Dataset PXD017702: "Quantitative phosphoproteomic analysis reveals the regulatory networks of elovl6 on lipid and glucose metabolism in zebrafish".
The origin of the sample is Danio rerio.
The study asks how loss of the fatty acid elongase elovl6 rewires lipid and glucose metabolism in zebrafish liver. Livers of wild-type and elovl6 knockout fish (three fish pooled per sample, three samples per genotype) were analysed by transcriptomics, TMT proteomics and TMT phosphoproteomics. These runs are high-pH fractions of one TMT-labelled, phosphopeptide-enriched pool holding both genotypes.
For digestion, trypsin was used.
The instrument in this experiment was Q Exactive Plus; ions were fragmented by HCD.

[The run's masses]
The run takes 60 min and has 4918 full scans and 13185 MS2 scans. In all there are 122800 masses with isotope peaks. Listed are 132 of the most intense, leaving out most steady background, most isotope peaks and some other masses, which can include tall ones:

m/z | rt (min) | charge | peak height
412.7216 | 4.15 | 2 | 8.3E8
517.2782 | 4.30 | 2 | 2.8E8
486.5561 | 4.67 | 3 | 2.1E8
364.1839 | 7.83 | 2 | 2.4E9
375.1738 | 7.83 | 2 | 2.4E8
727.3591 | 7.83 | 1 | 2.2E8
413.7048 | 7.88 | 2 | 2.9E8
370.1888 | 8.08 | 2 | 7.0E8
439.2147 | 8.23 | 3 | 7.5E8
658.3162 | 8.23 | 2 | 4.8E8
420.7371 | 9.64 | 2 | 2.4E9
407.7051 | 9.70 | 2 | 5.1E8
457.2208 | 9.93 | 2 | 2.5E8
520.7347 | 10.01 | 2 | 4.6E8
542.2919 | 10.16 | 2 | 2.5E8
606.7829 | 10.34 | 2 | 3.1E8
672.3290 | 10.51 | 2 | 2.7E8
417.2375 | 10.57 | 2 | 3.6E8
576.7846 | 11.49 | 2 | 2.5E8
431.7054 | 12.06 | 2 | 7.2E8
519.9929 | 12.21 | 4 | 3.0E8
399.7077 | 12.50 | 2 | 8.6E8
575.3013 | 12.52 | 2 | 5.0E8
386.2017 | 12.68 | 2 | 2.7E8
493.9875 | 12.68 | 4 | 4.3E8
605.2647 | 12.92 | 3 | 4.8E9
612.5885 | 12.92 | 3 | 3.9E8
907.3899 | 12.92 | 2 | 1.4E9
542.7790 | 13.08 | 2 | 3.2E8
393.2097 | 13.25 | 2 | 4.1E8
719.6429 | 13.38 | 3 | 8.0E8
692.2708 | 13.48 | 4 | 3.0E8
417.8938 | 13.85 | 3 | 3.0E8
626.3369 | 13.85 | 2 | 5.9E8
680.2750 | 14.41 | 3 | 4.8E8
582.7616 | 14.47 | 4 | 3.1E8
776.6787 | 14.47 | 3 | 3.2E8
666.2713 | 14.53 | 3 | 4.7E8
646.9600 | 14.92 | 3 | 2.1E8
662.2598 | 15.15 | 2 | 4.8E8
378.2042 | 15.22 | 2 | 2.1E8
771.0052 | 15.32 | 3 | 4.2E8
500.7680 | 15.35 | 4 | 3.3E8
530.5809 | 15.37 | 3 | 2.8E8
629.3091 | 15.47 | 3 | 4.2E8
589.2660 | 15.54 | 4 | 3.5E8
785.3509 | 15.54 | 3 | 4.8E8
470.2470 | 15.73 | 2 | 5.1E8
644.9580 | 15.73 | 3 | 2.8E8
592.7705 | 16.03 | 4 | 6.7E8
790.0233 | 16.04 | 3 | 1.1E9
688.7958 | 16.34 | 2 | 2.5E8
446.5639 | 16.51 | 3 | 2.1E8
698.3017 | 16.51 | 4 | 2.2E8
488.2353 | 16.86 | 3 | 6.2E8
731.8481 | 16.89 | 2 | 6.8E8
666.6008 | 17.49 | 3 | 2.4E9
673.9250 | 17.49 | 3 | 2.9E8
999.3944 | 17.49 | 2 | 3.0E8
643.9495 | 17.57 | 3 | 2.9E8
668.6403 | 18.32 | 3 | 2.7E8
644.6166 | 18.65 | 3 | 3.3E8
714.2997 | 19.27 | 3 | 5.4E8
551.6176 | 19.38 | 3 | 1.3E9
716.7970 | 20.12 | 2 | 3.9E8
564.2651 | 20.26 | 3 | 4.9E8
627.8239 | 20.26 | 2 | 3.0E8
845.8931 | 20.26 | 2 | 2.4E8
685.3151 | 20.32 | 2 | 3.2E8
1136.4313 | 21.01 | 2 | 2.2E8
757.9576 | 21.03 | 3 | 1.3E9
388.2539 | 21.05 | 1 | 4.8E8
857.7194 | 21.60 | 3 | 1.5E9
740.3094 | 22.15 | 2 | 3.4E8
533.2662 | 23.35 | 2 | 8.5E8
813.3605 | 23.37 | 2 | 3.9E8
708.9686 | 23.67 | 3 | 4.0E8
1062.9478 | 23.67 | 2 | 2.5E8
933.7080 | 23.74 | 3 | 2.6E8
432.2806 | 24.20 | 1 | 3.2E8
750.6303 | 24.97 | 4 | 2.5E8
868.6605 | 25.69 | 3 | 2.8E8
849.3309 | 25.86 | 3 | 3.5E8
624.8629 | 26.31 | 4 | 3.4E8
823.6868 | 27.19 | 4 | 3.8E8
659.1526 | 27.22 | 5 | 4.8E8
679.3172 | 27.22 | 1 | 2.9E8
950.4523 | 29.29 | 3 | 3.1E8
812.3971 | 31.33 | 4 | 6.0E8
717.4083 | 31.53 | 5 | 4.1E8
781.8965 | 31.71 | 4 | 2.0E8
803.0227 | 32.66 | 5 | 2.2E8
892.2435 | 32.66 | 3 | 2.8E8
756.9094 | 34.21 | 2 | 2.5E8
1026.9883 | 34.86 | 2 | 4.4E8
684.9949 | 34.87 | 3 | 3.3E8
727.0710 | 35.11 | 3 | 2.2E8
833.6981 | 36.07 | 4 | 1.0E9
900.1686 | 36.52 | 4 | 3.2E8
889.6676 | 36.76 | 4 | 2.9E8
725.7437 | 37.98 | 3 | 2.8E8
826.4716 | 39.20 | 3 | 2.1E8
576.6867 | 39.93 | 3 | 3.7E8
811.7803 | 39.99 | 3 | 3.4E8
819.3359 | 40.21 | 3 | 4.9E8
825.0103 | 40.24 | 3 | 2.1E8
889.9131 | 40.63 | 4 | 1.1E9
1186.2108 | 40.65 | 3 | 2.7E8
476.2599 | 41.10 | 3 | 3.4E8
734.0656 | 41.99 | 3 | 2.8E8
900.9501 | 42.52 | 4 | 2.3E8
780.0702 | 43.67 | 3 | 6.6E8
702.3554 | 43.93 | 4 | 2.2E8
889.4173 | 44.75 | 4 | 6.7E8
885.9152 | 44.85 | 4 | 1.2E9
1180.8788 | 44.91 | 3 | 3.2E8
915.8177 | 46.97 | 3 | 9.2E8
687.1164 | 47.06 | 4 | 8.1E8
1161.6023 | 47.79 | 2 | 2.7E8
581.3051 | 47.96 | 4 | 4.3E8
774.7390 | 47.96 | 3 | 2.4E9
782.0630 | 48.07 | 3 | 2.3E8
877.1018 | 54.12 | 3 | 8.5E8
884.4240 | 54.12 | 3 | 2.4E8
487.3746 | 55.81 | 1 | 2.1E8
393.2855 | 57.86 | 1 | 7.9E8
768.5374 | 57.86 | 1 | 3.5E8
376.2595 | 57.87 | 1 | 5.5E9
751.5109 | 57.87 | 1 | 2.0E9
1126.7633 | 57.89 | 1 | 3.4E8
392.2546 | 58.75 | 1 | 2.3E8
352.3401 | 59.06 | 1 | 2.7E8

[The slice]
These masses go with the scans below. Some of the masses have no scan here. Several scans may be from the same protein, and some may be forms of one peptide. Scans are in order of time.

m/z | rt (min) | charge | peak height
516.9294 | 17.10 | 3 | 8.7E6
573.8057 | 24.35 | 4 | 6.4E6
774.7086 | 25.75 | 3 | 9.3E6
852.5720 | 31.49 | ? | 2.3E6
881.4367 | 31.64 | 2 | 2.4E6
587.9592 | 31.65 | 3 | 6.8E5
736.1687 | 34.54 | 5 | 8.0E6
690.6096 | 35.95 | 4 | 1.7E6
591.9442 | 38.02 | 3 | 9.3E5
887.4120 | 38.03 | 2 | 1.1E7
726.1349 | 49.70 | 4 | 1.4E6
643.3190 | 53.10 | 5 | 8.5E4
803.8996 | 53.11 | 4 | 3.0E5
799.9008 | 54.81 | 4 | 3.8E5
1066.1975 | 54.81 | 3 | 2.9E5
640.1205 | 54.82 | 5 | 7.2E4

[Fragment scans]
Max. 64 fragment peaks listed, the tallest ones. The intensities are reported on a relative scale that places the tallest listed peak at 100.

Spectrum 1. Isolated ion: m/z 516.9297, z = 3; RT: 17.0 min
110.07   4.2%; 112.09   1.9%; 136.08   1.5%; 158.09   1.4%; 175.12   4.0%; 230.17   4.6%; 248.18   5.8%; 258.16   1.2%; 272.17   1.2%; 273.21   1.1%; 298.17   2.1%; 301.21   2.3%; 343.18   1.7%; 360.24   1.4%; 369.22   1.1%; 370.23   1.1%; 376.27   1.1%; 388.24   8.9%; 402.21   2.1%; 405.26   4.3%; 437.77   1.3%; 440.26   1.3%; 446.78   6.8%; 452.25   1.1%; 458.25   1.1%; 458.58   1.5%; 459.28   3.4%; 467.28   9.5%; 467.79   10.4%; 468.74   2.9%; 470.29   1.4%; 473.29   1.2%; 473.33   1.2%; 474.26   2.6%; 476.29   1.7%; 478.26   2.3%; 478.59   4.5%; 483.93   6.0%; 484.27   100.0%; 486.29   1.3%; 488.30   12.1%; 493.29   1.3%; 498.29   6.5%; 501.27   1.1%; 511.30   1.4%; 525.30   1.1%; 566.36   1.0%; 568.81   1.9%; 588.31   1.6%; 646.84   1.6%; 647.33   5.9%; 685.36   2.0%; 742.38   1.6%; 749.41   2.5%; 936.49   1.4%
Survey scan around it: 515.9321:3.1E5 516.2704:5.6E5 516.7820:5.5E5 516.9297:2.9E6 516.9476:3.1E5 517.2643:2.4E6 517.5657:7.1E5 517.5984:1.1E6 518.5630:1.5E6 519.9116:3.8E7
Fragment ions:
175.12,y1+ +R
258.16,b2++ +[+229.1629]-ER
525.30,b8++
158.09,y1-NH3+
402.21,y4-H3PO4+
501.27,y5-H3PO4+
588.31,y6-H3PO4+
685.36,y7-H3PO4+
343.18,y7-H3PO4++
742.38,y8-H3PO4+
936.49,y10-H3PO4+
468.74,y10-H3PO4++
498.29,b2-NH3+
298.17,b3-NH3++
749.41,b5-NH3+
484.27,parent-H3PO4+++
112.09,imm(R-NH3)
230.17,whole tag
Candidate: [+229.1629]-ERPPGPSVS[+79.9663]ASR
Conf.: 50%
Runners-up: [+229.1629]-ERPPGPSVSAS[+79.9663]R (45%)
Protein: Periphilin-1 isoform X2 (pphln1, A0AC58J8I3)

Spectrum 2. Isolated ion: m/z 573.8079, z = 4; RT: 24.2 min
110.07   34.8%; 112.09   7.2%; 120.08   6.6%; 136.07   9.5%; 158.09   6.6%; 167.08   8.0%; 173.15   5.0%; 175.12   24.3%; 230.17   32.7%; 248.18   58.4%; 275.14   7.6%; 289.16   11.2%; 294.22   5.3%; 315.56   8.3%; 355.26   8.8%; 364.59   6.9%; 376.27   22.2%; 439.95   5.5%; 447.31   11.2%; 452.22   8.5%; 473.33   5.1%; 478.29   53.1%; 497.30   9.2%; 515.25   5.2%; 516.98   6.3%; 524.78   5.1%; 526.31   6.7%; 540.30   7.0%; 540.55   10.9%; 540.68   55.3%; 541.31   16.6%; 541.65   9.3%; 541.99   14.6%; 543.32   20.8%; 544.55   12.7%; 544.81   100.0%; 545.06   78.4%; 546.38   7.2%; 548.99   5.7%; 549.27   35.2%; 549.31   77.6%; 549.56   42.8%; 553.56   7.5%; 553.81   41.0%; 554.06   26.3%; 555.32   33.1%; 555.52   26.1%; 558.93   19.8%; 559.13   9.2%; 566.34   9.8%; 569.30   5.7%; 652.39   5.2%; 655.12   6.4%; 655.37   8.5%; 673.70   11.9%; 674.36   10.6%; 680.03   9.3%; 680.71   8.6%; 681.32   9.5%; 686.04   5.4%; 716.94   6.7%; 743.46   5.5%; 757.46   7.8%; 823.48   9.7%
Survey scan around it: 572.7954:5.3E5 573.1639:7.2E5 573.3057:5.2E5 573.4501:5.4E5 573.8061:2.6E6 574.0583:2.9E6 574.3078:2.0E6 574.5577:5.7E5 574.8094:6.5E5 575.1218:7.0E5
Fragment ions:
175.12,y1+ +R
289.16,y3+ +GG
452.22,y4+ +Y
549.27,y5+ +P
275.14,y5++
294.22,b1++ +[+229.1629]-K[+229.1629]
315.56,b2+++ +K[+229.1629]
546.38,b3++ +F
364.59,b3+++
439.95,b5+++ +PE
716.94,b6++ +D
478.29,b6+++
497.30,b7+++ +G
526.31,b8+++ +S
158.09,y1-NH3+
823.48,b9-H3PO4++
569.30,parent-H2O++++
112.09,imm(R-NH3)
120.08,imm(F)
136.07,imm(Y)
230.17,whole tag
Candidate: [+229.1629]-K[+229.1629]K[+229.1629]FPEDGSS[+79.9663]PYGGR
Conf.: 75%
Runners-up: [+229.1629]-K[+229.1629]K[+229.1629]FPEDGS[+79.9663]SPYGGR (20%)
Protein: Fructose-1,6-bisphosphatase 1 (fbp1b, Q7T337)

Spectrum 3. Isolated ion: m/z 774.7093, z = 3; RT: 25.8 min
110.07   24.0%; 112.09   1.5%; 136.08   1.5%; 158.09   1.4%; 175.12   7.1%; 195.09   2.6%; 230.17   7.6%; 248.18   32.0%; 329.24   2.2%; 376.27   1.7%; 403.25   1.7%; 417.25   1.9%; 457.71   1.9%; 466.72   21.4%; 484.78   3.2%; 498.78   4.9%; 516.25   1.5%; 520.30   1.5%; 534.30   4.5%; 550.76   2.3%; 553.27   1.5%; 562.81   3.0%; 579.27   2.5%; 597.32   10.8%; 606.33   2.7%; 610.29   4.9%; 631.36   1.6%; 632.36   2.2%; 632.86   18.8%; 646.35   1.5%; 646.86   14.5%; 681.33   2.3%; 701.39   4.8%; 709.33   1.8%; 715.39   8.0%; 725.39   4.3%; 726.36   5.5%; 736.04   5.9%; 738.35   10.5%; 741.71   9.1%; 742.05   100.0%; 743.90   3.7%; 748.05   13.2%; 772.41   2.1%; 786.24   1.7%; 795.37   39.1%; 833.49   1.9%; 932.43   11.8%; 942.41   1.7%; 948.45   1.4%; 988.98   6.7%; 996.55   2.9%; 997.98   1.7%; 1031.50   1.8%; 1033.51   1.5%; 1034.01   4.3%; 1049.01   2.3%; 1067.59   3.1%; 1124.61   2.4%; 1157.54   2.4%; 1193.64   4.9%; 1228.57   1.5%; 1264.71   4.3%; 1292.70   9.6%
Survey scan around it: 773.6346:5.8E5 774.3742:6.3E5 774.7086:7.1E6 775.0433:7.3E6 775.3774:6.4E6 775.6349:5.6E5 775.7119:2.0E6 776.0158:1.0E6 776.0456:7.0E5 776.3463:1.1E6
Fragment ions: -
Candidate: unassigned

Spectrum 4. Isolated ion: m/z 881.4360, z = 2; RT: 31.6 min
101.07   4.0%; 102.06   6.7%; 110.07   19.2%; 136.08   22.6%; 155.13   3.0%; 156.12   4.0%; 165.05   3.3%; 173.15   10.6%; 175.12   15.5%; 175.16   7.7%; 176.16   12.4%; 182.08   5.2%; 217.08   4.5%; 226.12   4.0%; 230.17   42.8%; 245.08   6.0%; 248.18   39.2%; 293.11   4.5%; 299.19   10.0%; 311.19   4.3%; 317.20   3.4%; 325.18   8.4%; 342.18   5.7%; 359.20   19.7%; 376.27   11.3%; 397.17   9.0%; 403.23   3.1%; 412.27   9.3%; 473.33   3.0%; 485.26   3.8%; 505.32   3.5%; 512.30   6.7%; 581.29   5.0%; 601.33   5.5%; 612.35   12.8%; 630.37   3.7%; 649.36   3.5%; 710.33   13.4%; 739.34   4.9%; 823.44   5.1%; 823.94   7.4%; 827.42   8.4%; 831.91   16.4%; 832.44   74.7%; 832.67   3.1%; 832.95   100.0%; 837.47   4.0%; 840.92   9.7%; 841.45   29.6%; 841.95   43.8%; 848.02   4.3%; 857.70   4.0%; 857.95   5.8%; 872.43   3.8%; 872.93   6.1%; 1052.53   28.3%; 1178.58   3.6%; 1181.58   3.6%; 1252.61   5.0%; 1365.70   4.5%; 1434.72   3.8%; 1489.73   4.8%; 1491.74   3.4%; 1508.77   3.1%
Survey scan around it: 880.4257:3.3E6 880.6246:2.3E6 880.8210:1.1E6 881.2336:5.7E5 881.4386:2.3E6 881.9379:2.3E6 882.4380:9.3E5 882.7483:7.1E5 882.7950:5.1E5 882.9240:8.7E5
Fragment ions:
175.12,y1+ +R
359.20,y3+ +PS
601.33,y5+ +LE
827.42,y7+ +PE
1052.53,y9+ +PQ
1181.58,y10+ +E
1252.61,y11+ +A
1365.70,y12+ +L
397.17,b1+ +[+229.1629]-S[+79.9663]
581.29,b3+ +LA
710.33,b4+ +E
342.18,y3-NH3+
412.27,b2-H3PO4+
612.35,b4-H3PO4+
837.47,b6-H3PO4+
832.44,parent-H3PO4++
872.43,parent-H2O++
101.07,imm(Q)
102.06,imm(E)
230.17,whole tag
832.95,parent-H3PO4++ M+1
872.93,parent-H2O++ M+1
Candidate: [+229.1629]-S[+79.9663]LAEPQPELEPSR
Conf.: 99%
Protein: Rap guanine nucleotide exchange factor 6 isoform X1 (rapgef6, A0AC58IBN0)

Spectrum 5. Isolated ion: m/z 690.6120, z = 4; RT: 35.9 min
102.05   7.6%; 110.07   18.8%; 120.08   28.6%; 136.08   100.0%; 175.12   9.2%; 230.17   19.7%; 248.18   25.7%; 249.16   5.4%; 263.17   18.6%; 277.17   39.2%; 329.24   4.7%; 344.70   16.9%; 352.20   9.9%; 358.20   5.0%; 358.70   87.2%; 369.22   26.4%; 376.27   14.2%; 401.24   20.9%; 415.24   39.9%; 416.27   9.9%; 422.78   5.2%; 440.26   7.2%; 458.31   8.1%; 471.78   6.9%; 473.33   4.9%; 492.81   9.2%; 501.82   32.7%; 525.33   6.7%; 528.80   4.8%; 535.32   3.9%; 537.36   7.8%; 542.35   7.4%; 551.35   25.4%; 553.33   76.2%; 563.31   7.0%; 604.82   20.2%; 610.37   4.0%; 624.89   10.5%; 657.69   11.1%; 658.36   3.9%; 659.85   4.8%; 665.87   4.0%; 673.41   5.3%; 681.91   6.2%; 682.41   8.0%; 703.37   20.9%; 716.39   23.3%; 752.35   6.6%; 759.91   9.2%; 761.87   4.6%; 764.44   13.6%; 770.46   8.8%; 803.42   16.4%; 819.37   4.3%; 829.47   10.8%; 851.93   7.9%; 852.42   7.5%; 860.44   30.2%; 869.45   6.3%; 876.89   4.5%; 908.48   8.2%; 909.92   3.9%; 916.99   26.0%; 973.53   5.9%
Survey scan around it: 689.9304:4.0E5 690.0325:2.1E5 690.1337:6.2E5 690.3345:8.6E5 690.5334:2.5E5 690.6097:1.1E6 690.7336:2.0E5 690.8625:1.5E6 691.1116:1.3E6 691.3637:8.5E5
Fragment ions:
175.12,y1+ +R
369.22,y3+ +PP
440.26,y4+ +A
610.37,y6+ +GL
764.44,y8+ +GP
752.35,y14++
329.24,b1+ +[+229.1629]-V
416.27,b2+ +S
553.33,b3+ +H
277.17,b3++
716.39,b4+ +Y
358.70,b4++
829.47,b5+ +I
415.24,b5++
471.78,b6++ +I
528.80,b7++ +N
352.20,y3-NH3+
659.85,y13-H3PO4++
703.37,y14-H3PO4++
759.91,y15-H3PO4++
803.42,y16-H3PO4++
860.44,y17-H3PO4++
916.99,y18-H3PO4++
973.53,y19-H3PO4++
535.32,b3-H2O+
563.31,b8-H2O++
525.33,a3+
110.07,imm(H)
136.08,imm(Y)
230.17,whole tag
Candidate: [+229.1629]-VSHYIINSISSNRQS[+79.9663]GPGLAPPR
Conf.: 60%
Runners-up: [+229.1629]-VSHYIINSISS[+79.9663]NRQSGPGLAPPR (35%)
Protein: Adapter molecule crk (crk, Q6DEM2)

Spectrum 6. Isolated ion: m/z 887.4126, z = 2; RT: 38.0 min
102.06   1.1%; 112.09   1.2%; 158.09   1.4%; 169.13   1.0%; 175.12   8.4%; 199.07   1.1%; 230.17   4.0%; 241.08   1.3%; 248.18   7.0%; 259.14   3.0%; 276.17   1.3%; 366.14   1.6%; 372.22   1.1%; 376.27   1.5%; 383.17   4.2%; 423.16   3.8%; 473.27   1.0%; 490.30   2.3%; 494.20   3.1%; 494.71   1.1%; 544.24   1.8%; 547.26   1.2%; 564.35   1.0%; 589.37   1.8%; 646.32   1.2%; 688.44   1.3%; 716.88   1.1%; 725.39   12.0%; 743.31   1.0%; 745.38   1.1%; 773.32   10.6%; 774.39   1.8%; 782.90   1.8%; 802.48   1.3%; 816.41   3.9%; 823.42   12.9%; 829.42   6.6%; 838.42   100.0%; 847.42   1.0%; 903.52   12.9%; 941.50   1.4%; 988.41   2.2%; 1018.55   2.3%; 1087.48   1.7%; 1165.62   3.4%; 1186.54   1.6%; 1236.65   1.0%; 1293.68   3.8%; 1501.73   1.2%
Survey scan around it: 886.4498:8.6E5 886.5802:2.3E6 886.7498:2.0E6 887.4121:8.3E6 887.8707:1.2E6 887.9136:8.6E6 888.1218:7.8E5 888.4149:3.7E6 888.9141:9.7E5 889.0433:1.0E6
Fragment ions:
175.12,y1+ +R
276.17,y2+ +T
490.30,y4+ +TL
589.37,y5+ +V
688.44,y6+ +V
802.48,y7+ +N
903.52,y8+ +T
1018.55,y9+ +D
1165.62,y10+ +F
1236.65,y11+ +A
1293.68,y12+ +G
725.39,y13++ +R
782.90,y14++ +D
158.09,y1-NH3+
259.14,y2-NH3+
372.22,y3-NH3+
473.27,y4-NH3+
716.88,y13-NH3++
774.39,y14-NH3++
383.17,b3-H3PO4+
773.32,b7-H3PO4+
988.41,b9-H3PO4+
494.71,b9-H3PO4++
1087.48,b10-H3PO4+
544.24,b10-H3PO4++
1186.54,b11-H3PO4+
1501.73,b14-H3PO4+
838.42,parent-H3PO4++
112.09,imm(R-NH3)
Candidate: [+42.0106]-S[+79.9663]DRGAFDTNVVTLTR
Conf.: 99%
Protein: Fructose-1,6-bisphosphatase 1 (fbp1b, Q7T337)

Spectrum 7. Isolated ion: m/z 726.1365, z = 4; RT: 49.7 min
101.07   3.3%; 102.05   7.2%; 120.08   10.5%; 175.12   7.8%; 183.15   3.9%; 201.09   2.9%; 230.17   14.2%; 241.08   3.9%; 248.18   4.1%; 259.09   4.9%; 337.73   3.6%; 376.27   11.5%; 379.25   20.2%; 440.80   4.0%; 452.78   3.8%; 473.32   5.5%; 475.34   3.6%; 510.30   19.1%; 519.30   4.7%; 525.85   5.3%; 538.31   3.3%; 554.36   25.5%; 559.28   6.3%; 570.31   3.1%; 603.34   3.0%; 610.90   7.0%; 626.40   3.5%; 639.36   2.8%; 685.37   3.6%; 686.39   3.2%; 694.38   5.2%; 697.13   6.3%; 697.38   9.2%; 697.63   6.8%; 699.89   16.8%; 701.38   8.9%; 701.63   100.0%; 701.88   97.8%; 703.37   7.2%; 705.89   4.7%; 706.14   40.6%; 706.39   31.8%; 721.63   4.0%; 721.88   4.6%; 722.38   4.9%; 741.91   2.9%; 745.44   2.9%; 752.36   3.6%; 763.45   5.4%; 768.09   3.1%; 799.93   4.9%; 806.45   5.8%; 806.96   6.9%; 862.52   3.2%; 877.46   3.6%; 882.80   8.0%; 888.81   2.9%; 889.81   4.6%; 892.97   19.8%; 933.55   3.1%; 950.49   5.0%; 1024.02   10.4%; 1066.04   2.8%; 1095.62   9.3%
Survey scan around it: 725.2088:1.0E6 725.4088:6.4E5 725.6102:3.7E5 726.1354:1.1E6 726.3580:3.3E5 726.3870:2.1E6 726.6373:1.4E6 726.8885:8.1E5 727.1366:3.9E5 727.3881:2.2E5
Fragment ions:
175.12,y1+ +R
686.39,y6+
1095.62,y10+
699.89,y12++ +FR
799.93,y14++ +AE
892.97,y15++ +W
950.49,y16++ +D
1024.02,y17++ +F
559.28,b5++
752.36,b8++ +WAE
379.25,b3-H3PO4++
452.78,b4-H3PO4++
510.30,b5-H3PO4++
603.34,b6-H3PO4++
703.37,b8-H3PO4++
701.63,parent-H3PO4++++
721.63,parent-H2O++++
721.88,parent-NH3++++
101.07,imm(Q)
102.05,imm(E)
120.08,imm(F)
230.17,whole tag
701.88,parent-H3PO4++++ M+1
Candidate: [+229.1629]-S[+79.9663]K[+229.1629]TFDWAEFRPIAQALAQQR
Conf.: 50%
Runners-up: [+229.1629]-SK[+229.1629]T[+79.9663]FDWAEFRPIAQALAQQR (40%)
Protein: Myosin phosphatase Rho-interacting protein isoform X1 (mprip, A0AC58GWG1)

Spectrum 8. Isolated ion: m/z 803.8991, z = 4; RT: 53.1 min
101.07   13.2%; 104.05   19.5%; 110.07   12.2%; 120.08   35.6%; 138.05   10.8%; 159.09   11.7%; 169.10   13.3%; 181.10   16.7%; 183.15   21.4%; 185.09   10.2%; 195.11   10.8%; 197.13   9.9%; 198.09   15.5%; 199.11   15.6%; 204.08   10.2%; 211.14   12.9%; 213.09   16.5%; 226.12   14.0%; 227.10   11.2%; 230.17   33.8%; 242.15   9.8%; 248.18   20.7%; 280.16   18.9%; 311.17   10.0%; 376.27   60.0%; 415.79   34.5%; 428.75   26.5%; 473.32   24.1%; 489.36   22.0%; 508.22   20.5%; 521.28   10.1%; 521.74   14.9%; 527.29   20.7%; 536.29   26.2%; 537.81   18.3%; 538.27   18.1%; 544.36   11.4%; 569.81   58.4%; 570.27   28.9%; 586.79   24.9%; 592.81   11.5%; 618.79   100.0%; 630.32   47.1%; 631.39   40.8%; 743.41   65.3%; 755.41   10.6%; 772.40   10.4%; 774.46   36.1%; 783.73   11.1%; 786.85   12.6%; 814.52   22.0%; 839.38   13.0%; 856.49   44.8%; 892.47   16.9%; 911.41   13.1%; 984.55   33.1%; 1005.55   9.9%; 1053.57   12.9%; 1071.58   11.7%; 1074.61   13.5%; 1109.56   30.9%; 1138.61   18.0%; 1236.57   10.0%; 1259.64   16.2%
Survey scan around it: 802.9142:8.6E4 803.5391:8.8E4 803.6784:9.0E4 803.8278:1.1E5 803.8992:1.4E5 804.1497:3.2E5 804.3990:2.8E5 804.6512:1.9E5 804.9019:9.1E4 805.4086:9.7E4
Fragment ions:
376.27,y1+ +K[+229.1629]
631.39,y4+ +PSA
521.74,y7++ +PM[+15.9949]S[+79.9663]
570.27,y8++ +P
1236.57,y9+ +P
618.79,y9++
630.32,b4+
743.41,b5+ +L
856.49,b6+ +L
984.55,b7+ +Q
1071.58,b8+ +S
1259.64,b10+ +MG
521.28,y8-H3PO4++
538.27,y8-CH4SO++
1138.61,y9-H3PO4+
569.81,y9-H3PO4++
586.79,y9-CH4SO++
1053.57,b8-H2O+
185.09,internal PS
195.11,internal PP
197.13,internal VP
242.15,internal LQ
101.07,imm(Q)
104.05,imm(M)
230.17,whole tag
Candidate: [+229.1629]-EAEALLQSMGITDASMVPPPM[+15.9949]S[+79.9663]PSAK[+229.1629]
Conf.: 90%
Protein: Dynein, cytoplasmic 1, intermediate chain 2b (dync1i2b, A0A0R4IXD8)

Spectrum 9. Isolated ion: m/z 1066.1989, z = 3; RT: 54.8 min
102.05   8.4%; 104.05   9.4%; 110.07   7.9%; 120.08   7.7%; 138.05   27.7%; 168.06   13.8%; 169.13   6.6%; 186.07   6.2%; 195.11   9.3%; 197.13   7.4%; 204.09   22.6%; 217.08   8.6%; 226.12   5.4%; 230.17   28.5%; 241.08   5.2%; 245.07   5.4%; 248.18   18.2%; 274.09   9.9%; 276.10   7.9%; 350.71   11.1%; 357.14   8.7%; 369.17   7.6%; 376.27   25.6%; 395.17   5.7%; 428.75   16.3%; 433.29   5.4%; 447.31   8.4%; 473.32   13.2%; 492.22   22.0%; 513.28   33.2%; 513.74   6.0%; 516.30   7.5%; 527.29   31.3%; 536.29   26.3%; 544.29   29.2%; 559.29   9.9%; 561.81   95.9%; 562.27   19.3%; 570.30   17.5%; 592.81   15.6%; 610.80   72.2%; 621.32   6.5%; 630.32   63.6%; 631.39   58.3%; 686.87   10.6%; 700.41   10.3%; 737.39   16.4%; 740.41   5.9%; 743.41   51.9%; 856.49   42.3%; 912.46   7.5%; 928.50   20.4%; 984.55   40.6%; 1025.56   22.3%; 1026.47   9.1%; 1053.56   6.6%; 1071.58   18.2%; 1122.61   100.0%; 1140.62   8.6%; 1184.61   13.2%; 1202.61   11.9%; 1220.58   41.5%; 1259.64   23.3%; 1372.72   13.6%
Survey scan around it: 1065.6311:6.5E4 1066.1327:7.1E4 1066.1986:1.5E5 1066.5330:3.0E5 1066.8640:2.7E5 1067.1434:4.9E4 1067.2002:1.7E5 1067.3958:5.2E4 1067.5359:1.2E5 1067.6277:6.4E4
Relative to scan 8, the neutral mass is about 15.99 Da lighter. Shared peaks include that scan's b4+, b5+, b6+, b7+, b8+, b10+, y1+ and y4+. Shifted by that mass, divided by the ion's charge: scan 8's y7++ to 513.74, y8++ to 562.27, y9+ to 1220.58, y9++ to 610.80.
Fragment ions:
376.27,y1+ +K[+229.1629]
447.31,y2+ +A
631.39,y4+ +PS
513.74,y7++ +PMS[+79.9663]
562.27,y8++ +P
1220.58,y9+ +P
610.80,y9++
559.29,b3+ +[+229.1629]-EAE
630.32,b4+ +A
743.41,b5+ +L
856.49,b6+ +L
984.55,b7+ +Q
1071.58,b8+ +S
1202.61,b9+ +M
1259.64,b10+ +G
1372.72,b11+ +I
700.41,y5-H3PO4+
350.71,y5-H3PO4++
928.50,y7-H3PO4+
1025.56,y8-H3PO4+
513.28,y8-H3PO4++
1122.61,y9-H3PO4+
561.81,y9-H3PO4++
1053.56,b8-H2O+
1184.61,b9-H2O+
169.13,internal VP-CO
195.11,internal PP
197.13,internal VP
217.08,internal TD
276.10,internal SMG
102.05,imm(E)
104.05,imm(M)
230.17,whole tag
Candidate: [+229.1629]-EAEALLQSMGITDASMVPPPMS[+79.9663]PSAK[+229.1629]
Conf.: 99%
Protein: Dynein, cytoplasmic 1, intermediate chain 2b (dync1i2b, A0A0R4IXD8)

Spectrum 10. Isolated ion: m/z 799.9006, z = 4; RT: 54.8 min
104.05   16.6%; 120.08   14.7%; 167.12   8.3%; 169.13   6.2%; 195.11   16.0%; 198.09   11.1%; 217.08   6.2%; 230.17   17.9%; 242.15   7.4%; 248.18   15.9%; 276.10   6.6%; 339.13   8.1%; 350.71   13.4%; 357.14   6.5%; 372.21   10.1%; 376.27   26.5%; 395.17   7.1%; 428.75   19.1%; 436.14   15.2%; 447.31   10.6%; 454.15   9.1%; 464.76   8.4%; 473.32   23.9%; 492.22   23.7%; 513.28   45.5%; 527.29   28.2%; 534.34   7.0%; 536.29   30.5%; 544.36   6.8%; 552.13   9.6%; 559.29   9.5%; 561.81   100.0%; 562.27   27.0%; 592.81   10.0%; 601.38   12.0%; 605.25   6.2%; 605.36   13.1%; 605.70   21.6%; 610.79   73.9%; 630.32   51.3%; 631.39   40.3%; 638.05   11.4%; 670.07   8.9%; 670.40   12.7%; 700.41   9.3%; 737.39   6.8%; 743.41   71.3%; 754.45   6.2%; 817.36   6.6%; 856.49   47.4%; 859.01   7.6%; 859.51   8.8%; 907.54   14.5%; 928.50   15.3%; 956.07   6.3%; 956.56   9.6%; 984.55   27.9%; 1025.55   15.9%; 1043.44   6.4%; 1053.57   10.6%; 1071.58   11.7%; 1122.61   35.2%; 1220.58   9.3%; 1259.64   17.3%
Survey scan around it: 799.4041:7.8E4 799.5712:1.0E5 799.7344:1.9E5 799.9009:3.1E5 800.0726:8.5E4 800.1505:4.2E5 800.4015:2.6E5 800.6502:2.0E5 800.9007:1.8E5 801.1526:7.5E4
Same neutral mass as scan 9, in a different charge state and at about the same time. The peaks in common include that scan's b8+, b10+, y1+, y2+, y4+, y8++, y9+ and y9++.
Fragment ions:
376.27,y1+ +K[+229.1629]
447.31,y2+ +A
534.34,y3+ +S
631.39,y4+ +P
562.27,y8++
1220.58,y9+ +P
610.79,y9++
559.29,b3+ +[+229.1629]-EAE
630.32,b4+ +A
743.41,b5+ +L
856.49,b6+ +L
984.55,b7+ +Q
1071.58,b8+ +S
1259.64,b10+ +MG
700.41,y5-H3PO4+
350.71,y5-H3PO4++
928.50,y7-H3PO4+
464.76,y7-H3PO4++
1025.55,y8-H3PO4+
513.28,y8-H3PO4++
1122.61,y9-H3PO4+
561.81,y9-H3PO4++
1053.57,b8-H2O+
167.12,internal PP-CO
195.11,internal PP
217.08,internal TD
242.15,internal LQ
276.10,internal SMG
104.05,imm(M)
230.17,whole tag
Candidate: [+229.1629]-EAEALLQSMGITDASMVPPPMS[+79.9663]PSAK[+229.1629]
Conf.: 99%
Protein: Dynein, cytoplasmic 1, intermediate chain 2b (dync1i2b, A0A0R4IXD8)

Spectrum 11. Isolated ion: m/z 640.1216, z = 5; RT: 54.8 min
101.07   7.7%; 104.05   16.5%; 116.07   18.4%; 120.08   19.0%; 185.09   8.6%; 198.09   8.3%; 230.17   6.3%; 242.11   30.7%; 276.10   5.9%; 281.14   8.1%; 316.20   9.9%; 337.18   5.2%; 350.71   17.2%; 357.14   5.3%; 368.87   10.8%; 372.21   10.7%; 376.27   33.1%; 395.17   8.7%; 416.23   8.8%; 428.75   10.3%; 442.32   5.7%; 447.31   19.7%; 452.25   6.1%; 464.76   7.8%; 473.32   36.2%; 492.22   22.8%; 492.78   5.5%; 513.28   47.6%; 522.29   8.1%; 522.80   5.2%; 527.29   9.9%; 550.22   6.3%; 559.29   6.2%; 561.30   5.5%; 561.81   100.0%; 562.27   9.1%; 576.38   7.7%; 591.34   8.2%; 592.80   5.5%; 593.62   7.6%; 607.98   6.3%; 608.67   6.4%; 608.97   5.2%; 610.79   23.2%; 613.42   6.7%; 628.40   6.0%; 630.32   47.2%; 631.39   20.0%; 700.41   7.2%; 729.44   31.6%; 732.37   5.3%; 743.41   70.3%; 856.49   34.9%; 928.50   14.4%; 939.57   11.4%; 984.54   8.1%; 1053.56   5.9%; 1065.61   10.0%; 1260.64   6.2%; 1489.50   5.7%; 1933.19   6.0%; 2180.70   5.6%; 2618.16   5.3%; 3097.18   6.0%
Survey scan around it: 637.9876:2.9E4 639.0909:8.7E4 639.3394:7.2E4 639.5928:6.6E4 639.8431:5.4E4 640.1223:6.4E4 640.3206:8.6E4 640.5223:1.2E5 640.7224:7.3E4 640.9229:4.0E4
The same neutral mass as scan 10, in a different charge state and at about the same time. Shared peaks include that scan's b5+, b6+, b7+, y1+, y2+, y4+, y8++ and y9++.
Fragment ions:
376.27,y1+ +K[+229.1629]
447.31,y2+ +A
631.39,y4+ +PS
316.20,y4++
562.27,y8++
610.79,y9++ +P
559.29,b3+ +[+229.1629]-EAE
630.32,b4+ +A
743.41,b5+ +L
856.49,b6+ +L
984.54,b7+ +Q
700.41,y5-H3PO4+
350.71,y5-H3PO4++
416.23,y6-H3PO4++
928.50,y7-H3PO4+
464.76,y7-H3PO4++
513.28,y8-H3PO4++
561.81,y9-H3PO4++
1053.56,b8-H2O+
185.09,internal PS
276.10,internal SMG
101.07,imm(Q)
104.05,imm(M)
230.17,whole tag
Candidate: [+229.1629]-EAEALLQSMGITDASMVPPPMS[+79.9663]PSAK[+229.1629]
Conf.: 99%
Protein: Dynein, cytoplasmic 1, intermediate chain 2b (dync1i2b, A0A0R4IXD8)

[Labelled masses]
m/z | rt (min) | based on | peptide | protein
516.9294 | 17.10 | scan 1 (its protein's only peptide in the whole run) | [+229.1629]-ERPPGPSVS[+79.9663]ASR (site uncertain) | pphln1 (rests on one peptide)
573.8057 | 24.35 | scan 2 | [+229.1629]-K[+229.1629]K[+229.1629]FPEDGSS[+79.9663]PYGGR (site uncertain) | fbp1b
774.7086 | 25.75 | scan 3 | unassigned | -
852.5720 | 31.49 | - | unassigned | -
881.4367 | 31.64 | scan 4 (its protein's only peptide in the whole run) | [+229.1629]-S[+79.9663]LAEPQPELEPSR | rapgef6 (rests on one peptide)
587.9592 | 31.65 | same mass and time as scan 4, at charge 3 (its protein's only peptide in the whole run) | [+229.1629]-S[+79.9663]LAEPQPELEPSR | rapgef6 (rests on one peptide)
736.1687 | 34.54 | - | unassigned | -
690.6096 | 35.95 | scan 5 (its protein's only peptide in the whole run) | [+229.1629]-VSHYIINSISSNRQS[+79.9663]GPGLAPPR (site uncertain) | crk (rests on one peptide)
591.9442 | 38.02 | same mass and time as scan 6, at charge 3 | [+42.0106]-S[+79.9663]DRGAFDTNVVTLTR | fbp1b
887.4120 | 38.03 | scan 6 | [+42.0106]-S[+79.9663]DRGAFDTNVVTLTR | fbp1b
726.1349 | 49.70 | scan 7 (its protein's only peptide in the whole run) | [+229.1629]-S[+79.9663]K[+229.1629]TFDWAEFRPIAQALAQQR (site uncertain) | mprip (rests on one peptide)
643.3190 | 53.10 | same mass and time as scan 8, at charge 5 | [+229.1629]-EAEALLQSMGITDASMVPPPM[+15.9949]S[+79.9663]PSAK[+229.1629] | dync1i2b
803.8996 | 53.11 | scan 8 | [+229.1629]-EAEALLQSMGITDASMVPPPM[+15.9949]S[+79.9663]PSAK[+229.1629] | dync1i2b
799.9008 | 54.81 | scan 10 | [+229.1629]-EAEALLQSMGITDASMVPPPMS[+79.9663]PSAK[+229.1629] | dync1i2b
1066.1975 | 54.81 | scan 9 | [+229.1629]-EAEALLQSMGITDASMVPPPMS[+79.9663]PSAK[+229.1629] | dync1i2b
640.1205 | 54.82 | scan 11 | [+229.1629]-EAEALLQSMGITDASMVPPPMS[+79.9663]PSAK[+229.1629] | dync1i2b

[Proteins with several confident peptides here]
- Scans 2 and 6: 2 peptides of Fructose-1,6-bisphosphatase 1 (fbp1b, Q7T337). These scans cover residues 2-16 and 231-244 of its 337 residues.